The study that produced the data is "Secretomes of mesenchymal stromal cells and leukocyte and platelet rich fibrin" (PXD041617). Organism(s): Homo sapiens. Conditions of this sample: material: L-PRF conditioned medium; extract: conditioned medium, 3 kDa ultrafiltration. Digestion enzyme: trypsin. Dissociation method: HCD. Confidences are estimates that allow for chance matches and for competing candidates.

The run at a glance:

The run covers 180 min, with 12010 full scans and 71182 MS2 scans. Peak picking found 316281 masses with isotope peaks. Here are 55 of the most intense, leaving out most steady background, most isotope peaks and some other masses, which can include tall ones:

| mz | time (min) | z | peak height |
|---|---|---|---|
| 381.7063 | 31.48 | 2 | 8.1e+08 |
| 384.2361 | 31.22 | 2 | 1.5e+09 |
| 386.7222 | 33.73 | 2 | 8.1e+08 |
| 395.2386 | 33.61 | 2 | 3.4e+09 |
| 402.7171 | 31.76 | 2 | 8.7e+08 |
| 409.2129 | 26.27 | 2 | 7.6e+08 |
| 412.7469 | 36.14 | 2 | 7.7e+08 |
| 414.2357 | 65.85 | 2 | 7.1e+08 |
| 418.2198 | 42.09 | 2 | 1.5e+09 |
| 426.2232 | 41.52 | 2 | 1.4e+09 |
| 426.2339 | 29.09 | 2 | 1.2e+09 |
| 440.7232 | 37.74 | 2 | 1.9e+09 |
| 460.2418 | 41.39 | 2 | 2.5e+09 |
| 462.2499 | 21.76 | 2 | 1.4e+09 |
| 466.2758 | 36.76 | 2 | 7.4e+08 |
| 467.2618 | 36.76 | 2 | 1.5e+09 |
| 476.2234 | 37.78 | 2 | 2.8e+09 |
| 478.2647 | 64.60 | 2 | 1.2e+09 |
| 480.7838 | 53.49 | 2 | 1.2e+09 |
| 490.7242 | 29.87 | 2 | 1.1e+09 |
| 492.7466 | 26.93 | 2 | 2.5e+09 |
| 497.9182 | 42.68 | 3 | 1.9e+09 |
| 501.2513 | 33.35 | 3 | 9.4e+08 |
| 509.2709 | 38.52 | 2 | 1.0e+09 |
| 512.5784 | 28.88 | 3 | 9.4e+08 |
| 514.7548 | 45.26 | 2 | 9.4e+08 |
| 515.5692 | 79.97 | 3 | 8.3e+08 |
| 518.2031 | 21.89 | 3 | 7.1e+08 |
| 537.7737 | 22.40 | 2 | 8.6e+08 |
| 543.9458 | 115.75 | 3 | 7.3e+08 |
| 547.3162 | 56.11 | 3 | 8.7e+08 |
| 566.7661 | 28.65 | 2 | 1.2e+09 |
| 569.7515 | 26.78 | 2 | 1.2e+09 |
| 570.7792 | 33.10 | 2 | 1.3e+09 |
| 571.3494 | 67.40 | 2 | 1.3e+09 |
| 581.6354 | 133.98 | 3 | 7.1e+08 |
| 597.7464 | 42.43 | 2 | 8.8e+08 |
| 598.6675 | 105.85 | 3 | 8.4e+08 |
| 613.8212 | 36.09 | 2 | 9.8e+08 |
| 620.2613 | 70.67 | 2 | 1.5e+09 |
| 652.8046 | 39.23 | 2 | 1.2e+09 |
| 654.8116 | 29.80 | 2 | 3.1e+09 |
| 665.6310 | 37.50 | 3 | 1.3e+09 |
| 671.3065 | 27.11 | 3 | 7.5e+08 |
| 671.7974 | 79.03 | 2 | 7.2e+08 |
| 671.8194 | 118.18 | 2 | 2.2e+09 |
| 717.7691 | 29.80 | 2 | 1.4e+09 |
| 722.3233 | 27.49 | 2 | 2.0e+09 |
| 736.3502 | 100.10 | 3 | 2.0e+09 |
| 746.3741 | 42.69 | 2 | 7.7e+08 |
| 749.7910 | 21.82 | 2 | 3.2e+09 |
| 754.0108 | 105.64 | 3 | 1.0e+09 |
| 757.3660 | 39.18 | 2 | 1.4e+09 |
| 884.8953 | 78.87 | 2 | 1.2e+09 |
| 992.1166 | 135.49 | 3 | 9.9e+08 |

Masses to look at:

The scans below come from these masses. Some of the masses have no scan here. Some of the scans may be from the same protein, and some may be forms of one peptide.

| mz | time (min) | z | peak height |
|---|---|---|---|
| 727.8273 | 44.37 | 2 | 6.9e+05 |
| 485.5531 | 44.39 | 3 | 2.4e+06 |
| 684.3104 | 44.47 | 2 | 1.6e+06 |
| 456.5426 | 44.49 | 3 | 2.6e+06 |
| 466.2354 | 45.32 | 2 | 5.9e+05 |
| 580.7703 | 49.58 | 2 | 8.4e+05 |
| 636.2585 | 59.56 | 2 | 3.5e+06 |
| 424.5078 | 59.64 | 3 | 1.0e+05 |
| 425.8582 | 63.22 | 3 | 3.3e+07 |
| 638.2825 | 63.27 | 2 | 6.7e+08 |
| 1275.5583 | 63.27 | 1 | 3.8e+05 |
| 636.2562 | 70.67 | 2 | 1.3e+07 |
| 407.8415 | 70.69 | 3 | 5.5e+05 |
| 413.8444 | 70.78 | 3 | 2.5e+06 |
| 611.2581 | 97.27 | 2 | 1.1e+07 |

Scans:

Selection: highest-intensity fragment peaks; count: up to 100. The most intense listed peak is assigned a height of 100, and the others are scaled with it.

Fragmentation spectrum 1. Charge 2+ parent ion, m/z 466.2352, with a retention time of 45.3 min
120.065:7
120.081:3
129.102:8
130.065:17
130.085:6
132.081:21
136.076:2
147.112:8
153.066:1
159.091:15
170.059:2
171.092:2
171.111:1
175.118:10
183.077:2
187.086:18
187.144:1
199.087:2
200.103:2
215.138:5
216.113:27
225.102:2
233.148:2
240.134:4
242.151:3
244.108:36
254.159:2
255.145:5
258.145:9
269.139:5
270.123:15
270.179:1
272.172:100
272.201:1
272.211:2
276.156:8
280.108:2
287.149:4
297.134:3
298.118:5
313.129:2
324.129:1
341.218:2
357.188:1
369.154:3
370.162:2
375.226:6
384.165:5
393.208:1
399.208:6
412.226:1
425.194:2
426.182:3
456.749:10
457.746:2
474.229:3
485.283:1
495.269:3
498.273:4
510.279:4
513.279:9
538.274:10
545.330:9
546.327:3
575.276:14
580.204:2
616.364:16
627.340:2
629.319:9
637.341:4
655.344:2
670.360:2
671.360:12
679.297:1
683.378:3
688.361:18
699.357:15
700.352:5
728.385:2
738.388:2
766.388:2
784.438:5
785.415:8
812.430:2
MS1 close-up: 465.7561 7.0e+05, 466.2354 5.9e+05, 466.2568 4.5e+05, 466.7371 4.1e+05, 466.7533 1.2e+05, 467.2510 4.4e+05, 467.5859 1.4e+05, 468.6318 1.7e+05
Peptide call: GWLTSDPR, very strong, 98%
Peak identities: {"y2": 272.172, "b2": 244.108, "a2": 216.113, "y6": 688.361, "imm. W": 159.091, "y5": 575.276, "y1": 175.118, "y2-NH3": 255.145, "y4": 474.229, "y2-H2O": 254.159, "b3": 357.188}

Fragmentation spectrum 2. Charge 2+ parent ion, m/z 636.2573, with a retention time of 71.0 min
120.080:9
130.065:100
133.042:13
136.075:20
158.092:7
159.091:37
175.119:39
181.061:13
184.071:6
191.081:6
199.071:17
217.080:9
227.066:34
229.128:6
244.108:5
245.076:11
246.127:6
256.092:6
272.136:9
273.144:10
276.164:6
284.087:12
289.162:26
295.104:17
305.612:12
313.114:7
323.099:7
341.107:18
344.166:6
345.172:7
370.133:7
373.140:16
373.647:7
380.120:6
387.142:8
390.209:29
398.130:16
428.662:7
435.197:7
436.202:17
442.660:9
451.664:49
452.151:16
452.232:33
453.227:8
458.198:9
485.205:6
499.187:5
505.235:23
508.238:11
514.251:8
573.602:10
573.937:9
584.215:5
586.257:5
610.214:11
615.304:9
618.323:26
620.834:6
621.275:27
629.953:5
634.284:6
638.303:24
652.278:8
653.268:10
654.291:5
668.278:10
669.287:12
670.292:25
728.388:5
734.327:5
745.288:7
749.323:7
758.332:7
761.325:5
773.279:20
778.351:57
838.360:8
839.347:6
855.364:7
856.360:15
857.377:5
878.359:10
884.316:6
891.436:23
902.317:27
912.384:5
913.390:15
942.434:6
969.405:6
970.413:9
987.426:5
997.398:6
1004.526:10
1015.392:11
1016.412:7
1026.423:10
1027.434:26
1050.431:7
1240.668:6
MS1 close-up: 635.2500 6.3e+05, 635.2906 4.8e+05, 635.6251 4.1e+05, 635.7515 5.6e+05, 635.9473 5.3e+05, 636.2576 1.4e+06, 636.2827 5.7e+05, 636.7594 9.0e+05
Peptide call: EDGGGWW[Dioxidation]YNR, moderate, 65%; else EDGGGW[Dioxidation]WYNR, very weak, 25%
Peak identities under the best match: {"y1": 175.119, "imm. W": 159.091, "b2-H2O": 227.066, "y2": 289.162, "y8": 1027.434, "y4": 670.292, "imm. Y": 136.075, "b4-H2O": 341.107, "b5-H2O": 398.130, "y5": 856.360, "y6": 913.390, "b3-H2O": 284.087, "b2": 245.076, "y4-NH3": 653.268, "a2": 217.080, "y2-NH3": 272.136, "y7": 970.413, "y4-H2O": 652.278, "y3-NH3": 435.197, "y1-NH3": 158.092, "y5-NH3": 839.347, "b6-H2O": 584.215}

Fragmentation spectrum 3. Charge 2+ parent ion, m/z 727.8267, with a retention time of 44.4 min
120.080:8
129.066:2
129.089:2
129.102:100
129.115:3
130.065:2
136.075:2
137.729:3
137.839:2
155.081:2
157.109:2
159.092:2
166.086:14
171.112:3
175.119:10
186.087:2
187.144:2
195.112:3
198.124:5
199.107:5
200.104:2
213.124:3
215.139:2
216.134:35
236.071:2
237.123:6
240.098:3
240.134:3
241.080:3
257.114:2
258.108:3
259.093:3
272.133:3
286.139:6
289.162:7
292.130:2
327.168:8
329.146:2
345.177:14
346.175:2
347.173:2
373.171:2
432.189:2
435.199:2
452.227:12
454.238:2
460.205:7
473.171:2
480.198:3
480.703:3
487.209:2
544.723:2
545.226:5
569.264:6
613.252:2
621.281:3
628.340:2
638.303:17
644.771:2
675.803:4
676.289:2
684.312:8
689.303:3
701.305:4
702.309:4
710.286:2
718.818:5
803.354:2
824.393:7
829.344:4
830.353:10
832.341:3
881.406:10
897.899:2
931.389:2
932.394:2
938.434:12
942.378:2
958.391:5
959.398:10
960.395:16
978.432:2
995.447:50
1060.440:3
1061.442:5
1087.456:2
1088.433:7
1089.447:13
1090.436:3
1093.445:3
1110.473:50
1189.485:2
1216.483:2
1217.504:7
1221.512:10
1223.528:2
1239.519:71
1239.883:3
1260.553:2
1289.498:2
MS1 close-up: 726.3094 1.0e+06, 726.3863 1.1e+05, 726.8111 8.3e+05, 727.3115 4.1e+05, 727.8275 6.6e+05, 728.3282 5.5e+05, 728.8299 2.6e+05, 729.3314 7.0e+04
Peptide call: SKEDGGGWWYNR, very strong, 99%
Peak identities: {"y10": 1239.519, "y8": 995.447, "y9": 1110.473, "b2": 216.134, "y4": 638.303, "b3": 345.177, "y3": 452.227, "y7": 938.434, "y1": 175.119, "y10-H2O": 1221.512, "y6": 881.406, "y11^2+": 684.312, "b3-H2O": 327.168, "y2": 289.162, "y5": 824.393, "b4": 460.205, "parent-H2O^2+": 718.818, "b2-H2O": 198.124, "b2-NH3": 199.107, "y11-NH3^2+": 675.803, "y2-NH3": 272.133, "imm. R": 129.115, "y4-NH3": 621.281, "y9-NH3": 1093.445, "internal KED": 373.171, "y3-NH3": 435.199, "imm. W": 159.092, "imm. Y": 136.075, "y8-NH3": 978.432, "b7-H2O": 613.252, "internal GGWW": 487.209, "y1-H2O": 157.109}

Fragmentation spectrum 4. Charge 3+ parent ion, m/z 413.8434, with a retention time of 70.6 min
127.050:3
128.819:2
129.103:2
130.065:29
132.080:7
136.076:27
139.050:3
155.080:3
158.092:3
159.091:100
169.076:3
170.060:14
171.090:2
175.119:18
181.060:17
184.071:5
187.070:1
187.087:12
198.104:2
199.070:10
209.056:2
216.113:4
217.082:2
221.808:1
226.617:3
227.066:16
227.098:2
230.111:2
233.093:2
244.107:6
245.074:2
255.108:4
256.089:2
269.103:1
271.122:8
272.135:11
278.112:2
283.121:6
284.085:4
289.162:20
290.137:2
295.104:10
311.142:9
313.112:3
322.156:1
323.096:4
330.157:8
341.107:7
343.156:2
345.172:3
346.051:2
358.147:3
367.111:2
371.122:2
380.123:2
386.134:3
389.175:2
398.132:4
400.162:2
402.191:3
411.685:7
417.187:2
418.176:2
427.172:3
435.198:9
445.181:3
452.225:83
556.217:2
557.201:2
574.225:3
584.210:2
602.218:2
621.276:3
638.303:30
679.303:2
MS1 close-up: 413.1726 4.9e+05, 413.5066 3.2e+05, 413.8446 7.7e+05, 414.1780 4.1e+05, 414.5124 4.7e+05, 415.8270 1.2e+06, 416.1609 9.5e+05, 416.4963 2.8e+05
Compared with scan 3, this peptide measures about 215.13 Da lighter. The peaks in common include that scan's y1, y2, y3 and y4. Moved by the same mass: that scan's b4 to 245.074 (b2 here).
Peptide call: EDGGGWWYNR, very strong, 98%
Peak identities: {"imm. W": 159.091, "y3": 452.225, "y4": 638.303, "imm. Y": 136.076, "y2": 289.162, "y1": 175.119, "b2-H2O": 227.066, "y2-NH3": 272.135, "y4-NH3^2+": 311.142, "y3-NH3": 435.198, "b4-H2O": 341.107, "internal GW": 244.107, "b5-H2O": 398.132, "internal GW-CO": 216.113, "b3-H2O": 284.085, "y3^2+": 226.617, "y1-NH3": 158.092, "y4-NH3": 621.276, "a6": 574.225, "internal YN": 278.112, "b6-H2O": 584.210, "a2": 217.082, "b6": 602.218, "b2": 245.074}

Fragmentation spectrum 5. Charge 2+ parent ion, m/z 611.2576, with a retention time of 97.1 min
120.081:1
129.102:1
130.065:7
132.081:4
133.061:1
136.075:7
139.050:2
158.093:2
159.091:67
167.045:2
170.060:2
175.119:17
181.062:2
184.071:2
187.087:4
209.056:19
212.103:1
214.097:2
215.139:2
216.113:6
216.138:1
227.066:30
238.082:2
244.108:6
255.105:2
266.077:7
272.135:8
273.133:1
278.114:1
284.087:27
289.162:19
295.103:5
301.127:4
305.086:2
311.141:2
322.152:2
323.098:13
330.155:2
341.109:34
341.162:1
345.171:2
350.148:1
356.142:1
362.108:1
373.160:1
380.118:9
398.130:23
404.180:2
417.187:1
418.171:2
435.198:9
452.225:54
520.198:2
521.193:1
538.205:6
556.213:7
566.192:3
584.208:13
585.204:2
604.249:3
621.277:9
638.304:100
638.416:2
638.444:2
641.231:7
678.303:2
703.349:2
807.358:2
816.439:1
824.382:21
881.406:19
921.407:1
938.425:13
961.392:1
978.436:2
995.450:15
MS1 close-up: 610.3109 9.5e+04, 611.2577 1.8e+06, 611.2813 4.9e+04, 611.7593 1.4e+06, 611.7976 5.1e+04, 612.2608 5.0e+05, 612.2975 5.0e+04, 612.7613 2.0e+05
Against scan 4, the neutral mass is about 18.01 Da lighter. The peaks in common include that scan's y1, y2, y3 and y4. Shifted by that mass: that scan's b2 to 227.066, b6 to 584.208.
Peptide call: [Glu->pyro-Glu]-EDGGGWWYNR, moderate, 70%
Peak identities: {"y4": 638.304, "imm. W": 159.091, "y3": 452.225, "b4": 341.109, "b2": 227.066, "b3": 284.087, "b5": 398.130, "y5": 824.382, "b2-H2O": 209.056, "y6": 881.406, "y2": 289.162, "y1": 175.119, "y8": 995.450, "b4-H2O": 323.098, "y7": 938.425, "b6": 584.208, "y3-NH3": 435.198, "y4-NH3": 621.277, "b5-H2O": 380.118, "y2-NH3": 272.135, "a6": 556.213, "b3-H2O": 266.077, "imm. Y": 136.075, "internal GW": 244.108, "internal GW-CO": 216.113, "internal GGW": 301.127, "internal WY-CO": 322.152, "y5-NH3^2+": 404.180, "y1-NH3": 158.093, "y5-NH3": 807.358, "internal YN": 278.114, "y7-NH3": 921.407, "internal WY": 350.148}

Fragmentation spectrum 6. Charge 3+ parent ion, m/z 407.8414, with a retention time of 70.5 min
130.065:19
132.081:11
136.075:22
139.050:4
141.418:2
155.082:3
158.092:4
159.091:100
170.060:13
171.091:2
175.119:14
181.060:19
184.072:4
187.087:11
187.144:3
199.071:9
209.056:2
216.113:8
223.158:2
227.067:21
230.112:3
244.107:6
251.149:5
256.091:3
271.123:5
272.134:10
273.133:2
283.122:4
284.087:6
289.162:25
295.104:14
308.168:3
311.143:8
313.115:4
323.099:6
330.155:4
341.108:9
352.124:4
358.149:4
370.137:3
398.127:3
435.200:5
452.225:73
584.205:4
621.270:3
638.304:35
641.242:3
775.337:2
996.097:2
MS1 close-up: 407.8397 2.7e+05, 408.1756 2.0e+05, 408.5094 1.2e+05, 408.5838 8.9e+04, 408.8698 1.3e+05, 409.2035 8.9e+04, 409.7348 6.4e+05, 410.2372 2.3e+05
Compared with scan 4, this peptide measures about 18.01 Da lighter. Shared peaks include scan 4's y1, y2, y3 and y4. Shifted by that mass: scan 4's b2 to 227.067, b6 to 584.205.
Peptide call: [Glu->pyro-Glu]-EDGGGWWYNR, moderate, 70%
Peak identities: {"imm. W": 159.091, "y3": 452.225, "y4": 638.304, "y2": 289.162, "imm. Y": 136.075, "b2": 227.067, "y1": 175.119, "y2-NH3": 272.134, "b4": 341.108, "a2": 199.071, "y4-NH3^2+": 311.143, "internal GW-CO": 216.113, "b4-H2O": 323.099, "internal GW": 244.107, "b3": 284.087, "y3-NH3": 435.200, "b6": 584.205, "a4": 313.115, "internal GGGW": 358.149, "y1-NH3": 158.092, "b5": 398.127, "a5": 370.137, "a3": 256.091, "b2-H2O": 209.056}

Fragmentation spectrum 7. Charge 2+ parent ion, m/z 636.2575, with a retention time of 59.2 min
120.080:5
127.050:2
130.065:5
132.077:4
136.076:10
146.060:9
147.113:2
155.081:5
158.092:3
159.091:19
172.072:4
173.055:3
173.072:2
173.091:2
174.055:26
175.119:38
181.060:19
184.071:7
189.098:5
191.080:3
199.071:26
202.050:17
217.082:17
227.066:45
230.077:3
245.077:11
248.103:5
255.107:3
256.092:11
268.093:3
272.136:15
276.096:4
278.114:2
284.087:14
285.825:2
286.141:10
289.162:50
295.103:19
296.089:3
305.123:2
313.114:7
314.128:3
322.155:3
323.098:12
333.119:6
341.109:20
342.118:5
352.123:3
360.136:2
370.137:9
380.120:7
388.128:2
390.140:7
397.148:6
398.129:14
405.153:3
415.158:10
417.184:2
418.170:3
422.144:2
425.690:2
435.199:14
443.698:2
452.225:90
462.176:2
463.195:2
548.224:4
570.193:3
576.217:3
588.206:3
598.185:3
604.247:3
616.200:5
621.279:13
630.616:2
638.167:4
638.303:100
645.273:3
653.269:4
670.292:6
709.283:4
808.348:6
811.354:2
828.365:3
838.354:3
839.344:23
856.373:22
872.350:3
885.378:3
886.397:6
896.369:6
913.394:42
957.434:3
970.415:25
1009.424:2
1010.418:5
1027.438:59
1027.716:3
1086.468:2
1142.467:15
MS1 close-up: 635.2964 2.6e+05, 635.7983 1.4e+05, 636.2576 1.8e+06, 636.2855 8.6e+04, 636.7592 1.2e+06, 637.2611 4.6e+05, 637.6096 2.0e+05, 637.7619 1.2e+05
Relative to scan 4, this peptide measures about 31.99 Da heavier. Shared peaks include that scan's b2, y1, y2, y3 and y4.
Peptide call: EDGGGW[Dioxidation]WYNR, strong, 90%
Peak identities: {"y4": 638.303, "y3": 452.225, "y8": 1027.438, "y2": 289.162, "b2-H2O": 227.066, "y6": 913.394, "y1": 175.119, "y7": 970.415, "y5-NH3": 839.344, "y5": 856.373, "b4-H2O": 341.109, "imm. W": 159.091, "a2": 217.082, "y2-NH3": 272.136, "y9": 1142.467, "b5-H2O": 398.129, "b3-H2O": 284.087, "y3-NH3": 435.199, "y4-NH3": 621.279, "b2": 245.077, "imm. Y": 136.076, "internal GGGW[Dioxidation]": 390.140, "internal GGW[Dioxidation]": 333.119, "y6-NH3": 896.369, "b6-H2O": 616.200, "y8-NH3": 1010.418, "internal GW[Dioxidation]-CO": 248.103, "internal GGG": 172.072, "internal GW[Dioxidation]": 276.096, "internal W[Dioxidation]W": 405.153, "internal DGG": 230.077, "y1-NH3": 158.092, "internal DG": 173.055, "internal YN": 278.114, "internal GW[Dioxidation]W": 462.176}

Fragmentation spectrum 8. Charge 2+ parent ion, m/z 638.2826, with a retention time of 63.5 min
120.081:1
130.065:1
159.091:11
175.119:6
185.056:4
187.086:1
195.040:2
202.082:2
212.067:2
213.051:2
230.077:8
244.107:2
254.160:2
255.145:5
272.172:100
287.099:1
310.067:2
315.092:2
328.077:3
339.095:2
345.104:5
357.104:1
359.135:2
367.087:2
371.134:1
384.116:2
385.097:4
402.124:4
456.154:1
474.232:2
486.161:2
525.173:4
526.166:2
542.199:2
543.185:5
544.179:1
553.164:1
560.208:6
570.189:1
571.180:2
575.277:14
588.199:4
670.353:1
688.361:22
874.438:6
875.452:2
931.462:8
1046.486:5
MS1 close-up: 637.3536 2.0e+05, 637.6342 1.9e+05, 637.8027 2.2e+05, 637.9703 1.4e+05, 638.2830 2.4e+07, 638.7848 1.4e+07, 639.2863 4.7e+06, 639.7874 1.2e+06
Compared with scan 1, the neutral mass is about 344.09 Da heavier. The peaks in common include that scan's y1, y2, y4, y5 and y6. Moved by the same mass: that scan's b2 to 588.199 (b5 here).
Peptide call: DNDGWLTSDPR, very strong, 99%
Peak identities: {"y2": 272.172, "y6": 688.361, "y5": 575.277, "imm. W": 159.091, "b2": 230.077, "y8": 931.462, "a5": 560.208, "y1": 175.119, "y7": 874.438, "b3": 345.104, "y9": 1046.486, "y2-NH3": 255.145, "b4-NH3": 385.097, "b4": 402.124, "b5": 588.199, "b3-NH3": 328.077, "b5-NH3": 571.180, "a2": 202.082, "b2-H2O": 212.067, "internal DGW": 359.135, "y4": 474.232, "internal GW": 244.107, "b2-NH3": 213.051, "b4-H2O": 384.116, "y2-H2O": 254.160, "internal NDG": 287.099, "y6-H2O": 670.353, "b5-H2O": 570.189}

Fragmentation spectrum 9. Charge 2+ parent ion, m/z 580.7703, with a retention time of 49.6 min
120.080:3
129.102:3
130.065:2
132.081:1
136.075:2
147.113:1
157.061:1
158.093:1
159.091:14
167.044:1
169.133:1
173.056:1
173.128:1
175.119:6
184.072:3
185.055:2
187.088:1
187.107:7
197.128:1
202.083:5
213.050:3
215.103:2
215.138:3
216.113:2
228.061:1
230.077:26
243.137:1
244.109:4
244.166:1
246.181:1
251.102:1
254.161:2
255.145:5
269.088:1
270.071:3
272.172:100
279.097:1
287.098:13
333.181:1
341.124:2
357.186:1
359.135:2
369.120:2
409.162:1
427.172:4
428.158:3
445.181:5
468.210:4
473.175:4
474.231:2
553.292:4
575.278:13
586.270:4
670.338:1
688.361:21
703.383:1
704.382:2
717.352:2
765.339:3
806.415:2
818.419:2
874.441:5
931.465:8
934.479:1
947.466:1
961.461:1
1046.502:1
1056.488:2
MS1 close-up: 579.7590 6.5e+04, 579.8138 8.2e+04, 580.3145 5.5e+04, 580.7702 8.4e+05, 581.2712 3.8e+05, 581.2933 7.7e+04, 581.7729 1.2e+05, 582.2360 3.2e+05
Compared with scan 8, this peptide measures about 115.02 Da lighter. Recurring here: scan 8's y1, y2, y4, y5, y6, y7 and y8. Shifted by that mass: scan 8's b3 to 230.077 (b2 here), b4 to 287.098 (b3 here), b5 to 473.175 (b4 here).
Peptide call: NDGWLTSDPR, very strong, 99%
Peak identities: {"y2": 272.172, "b2": 230.077, "y6": 688.361, "imm. W": 159.091, "b3": 287.098, "y5": 575.278, "y8": 931.465, "y1": 175.119, "a2": 202.083, "y7": 874.441, "a4": 445.181, "y2-NH3": 255.145, "internal GW": 244.109, "b4": 473.175, "b2-NH3": 213.050, "b3-NH3": 270.071, "internal LT": 215.138, "internal GW-CO": 216.113, "y4": 474.231, "internal DGW": 359.135, "y2-H2O": 254.161, "internal LT-H2O": 197.128, "b3-H2O": 269.088, "y1-NH3": 158.093, "internal DG": 173.056}

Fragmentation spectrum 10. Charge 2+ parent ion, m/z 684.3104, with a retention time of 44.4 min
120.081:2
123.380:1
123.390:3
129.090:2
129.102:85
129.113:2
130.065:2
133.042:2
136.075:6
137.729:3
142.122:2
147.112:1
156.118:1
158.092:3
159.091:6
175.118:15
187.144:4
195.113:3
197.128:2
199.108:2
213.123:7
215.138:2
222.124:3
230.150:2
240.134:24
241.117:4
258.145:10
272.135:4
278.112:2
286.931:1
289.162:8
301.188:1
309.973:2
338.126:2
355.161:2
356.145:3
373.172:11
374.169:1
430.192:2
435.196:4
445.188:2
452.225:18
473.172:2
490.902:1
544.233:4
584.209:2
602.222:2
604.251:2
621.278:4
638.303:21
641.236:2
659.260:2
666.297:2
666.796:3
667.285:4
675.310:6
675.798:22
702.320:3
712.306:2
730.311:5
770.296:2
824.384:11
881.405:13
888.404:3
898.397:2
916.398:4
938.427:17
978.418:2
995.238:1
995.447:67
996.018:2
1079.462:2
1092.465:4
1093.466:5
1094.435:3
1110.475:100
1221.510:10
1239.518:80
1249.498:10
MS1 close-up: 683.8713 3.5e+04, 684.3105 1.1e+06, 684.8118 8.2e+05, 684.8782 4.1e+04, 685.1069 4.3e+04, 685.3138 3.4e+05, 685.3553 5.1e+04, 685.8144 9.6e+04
Relative to scan 3, the neutral mass is about 87.03 Da lighter. Recurring here: that scan's y3, y4, y5, y6, y7, y8, y9 and y10. Moved by the same mass: scan 3's b3 to 258.145 (b2 here), b4 to 373.172 (b3 here).
Peptide call: KEDGGGWWYNR, very strong, 99%
Peak identities: {"y9": 1110.475, "y10": 1239.518, "y8": 995.447, "b2-H2O": 240.134, "parent-NH3^2+": 675.798, "y4": 638.303, "y3": 452.225, "y7": 938.427, "y1": 175.118, "y6": 881.405, "y5": 824.384, "b3": 373.172, "b2": 258.145, "y10-H2O": 1221.510, "y2": 289.162, "parent-H2O^2+": 675.310, "imm. W": 159.091, "imm. Y": 136.075, "y9-H2O isotope": 1093.466, "b7": 730.311, "y4-NH3": 621.278, "b2-NH3": 241.117, "y2-NH3": 272.135, "y3-NH3": 435.196, "y9-H2O": 1092.465, "b8": 916.398, "b6": 544.233, "a8": 888.404, "a7": 702.320, "b3-NH3": 356.145, "y1-NH3": 158.092, "b9": 1079.462, "b3-H2O": 355.161, "imm. R": 129.113, "b4": 430.192, "y8-NH3": 978.418, "a2": 230.150, "internal YN": 278.112, "b7-H2O": 712.306}

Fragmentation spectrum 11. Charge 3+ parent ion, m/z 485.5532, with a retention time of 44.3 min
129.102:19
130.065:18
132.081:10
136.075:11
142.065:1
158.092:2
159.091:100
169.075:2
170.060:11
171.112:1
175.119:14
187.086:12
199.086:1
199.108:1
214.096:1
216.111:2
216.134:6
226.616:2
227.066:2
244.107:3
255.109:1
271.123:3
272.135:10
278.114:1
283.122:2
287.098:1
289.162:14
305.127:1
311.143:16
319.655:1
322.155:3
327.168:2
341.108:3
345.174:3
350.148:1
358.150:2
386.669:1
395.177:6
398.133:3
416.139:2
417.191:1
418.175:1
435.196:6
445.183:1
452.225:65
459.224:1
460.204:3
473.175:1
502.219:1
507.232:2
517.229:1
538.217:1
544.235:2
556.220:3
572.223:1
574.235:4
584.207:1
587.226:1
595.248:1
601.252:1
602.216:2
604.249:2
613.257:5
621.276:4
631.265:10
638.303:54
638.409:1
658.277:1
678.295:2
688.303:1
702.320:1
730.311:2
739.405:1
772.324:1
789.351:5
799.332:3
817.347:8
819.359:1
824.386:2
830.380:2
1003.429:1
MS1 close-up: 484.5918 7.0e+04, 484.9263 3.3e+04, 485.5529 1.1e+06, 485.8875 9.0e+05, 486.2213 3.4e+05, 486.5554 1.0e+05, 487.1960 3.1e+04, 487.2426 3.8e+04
The same neutral mass as scan 3, at another charge and at about the same time. Recurring here: scan 3's b2, b3, b4, y1, y2, y3, y4 and y5.
Peptide call: SKEDGGGWWYNR, very strong, 99%
Peak identities: {"imm. W": 159.091, "y3": 452.225, "y4": 638.303, "y4-NH3^2+": 311.143, "y2": 289.162, "y1": 175.119, "imm. Y": 136.075, "b7": 631.265, "y2-NH3": 272.135, "b8": 817.347, "y3-NH3": 435.196, "b2": 216.134, "a8": 789.351, "b7-H2O": 613.257, "y4-NH3": 621.276, "b4": 460.204, "internal GW": 244.107, "b3": 345.174, "b8-H2O": 799.332, "internal WY-CO": 322.155, "y5": 824.386, "y3^2+": 226.616, "b3-H2O": 327.168, "internal GGGW": 358.150, "internal GW-CO": 216.111, "y1-NH3": 158.092, "internal DGGG": 287.098, "b2-NH3": 199.108, "b9": 1003.429, "b5": 517.229, "y4^2+": 319.655, "internal WY": 350.148, "internal YN": 278.114, "b9^2+": 502.219}

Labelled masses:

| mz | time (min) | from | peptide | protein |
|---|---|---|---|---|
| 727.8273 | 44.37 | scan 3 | SKEDGGGWWYNR | FGB |
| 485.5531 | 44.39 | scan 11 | SKEDGGGWWYNR | FGB |
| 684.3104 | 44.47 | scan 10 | KEDGGGWWYNR | FGB |
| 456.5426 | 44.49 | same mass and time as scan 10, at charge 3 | KEDGGGWWYNR | FGB |
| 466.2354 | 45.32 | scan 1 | GWLTSDPR | FGB |
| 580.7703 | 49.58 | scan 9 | NDGWLTSDPR | FGB |
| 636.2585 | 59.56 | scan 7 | EDGGGW[Dioxidation]WYNR | FGB |
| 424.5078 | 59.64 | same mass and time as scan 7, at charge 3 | EDGGGW[Dioxidation]WYNR | FGB |
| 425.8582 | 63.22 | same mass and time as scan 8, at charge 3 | DNDGWLTSDPR | FGB |
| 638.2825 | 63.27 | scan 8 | DNDGWLTSDPR | FGB |
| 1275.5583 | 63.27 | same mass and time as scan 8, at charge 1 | DNDGWLTSDPR | FGB |
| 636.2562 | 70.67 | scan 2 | EDGGGWW[Dioxidation]YNR (site uncertain) | FGB |
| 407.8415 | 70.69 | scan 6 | [Glu->pyro-Glu]-EDGGGWWYNR (uncertain) | FGB, if the peptide is right |
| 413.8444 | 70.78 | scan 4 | EDGGGWWYNR | FGB |
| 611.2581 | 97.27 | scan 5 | [Glu->pyro-Glu]-EDGGGWWYNR (uncertain) | FGB, if the peptide is right |

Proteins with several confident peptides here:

- Scans 1, 2, 3, 4, 7, 8, 9, 10 and 11: 6 peptides of Fibrinogen beta chain (FGB, P02675). These scans cover residues 411-421 and 425-436 of its 491 residues. Scans 5 and 6 may belong here too.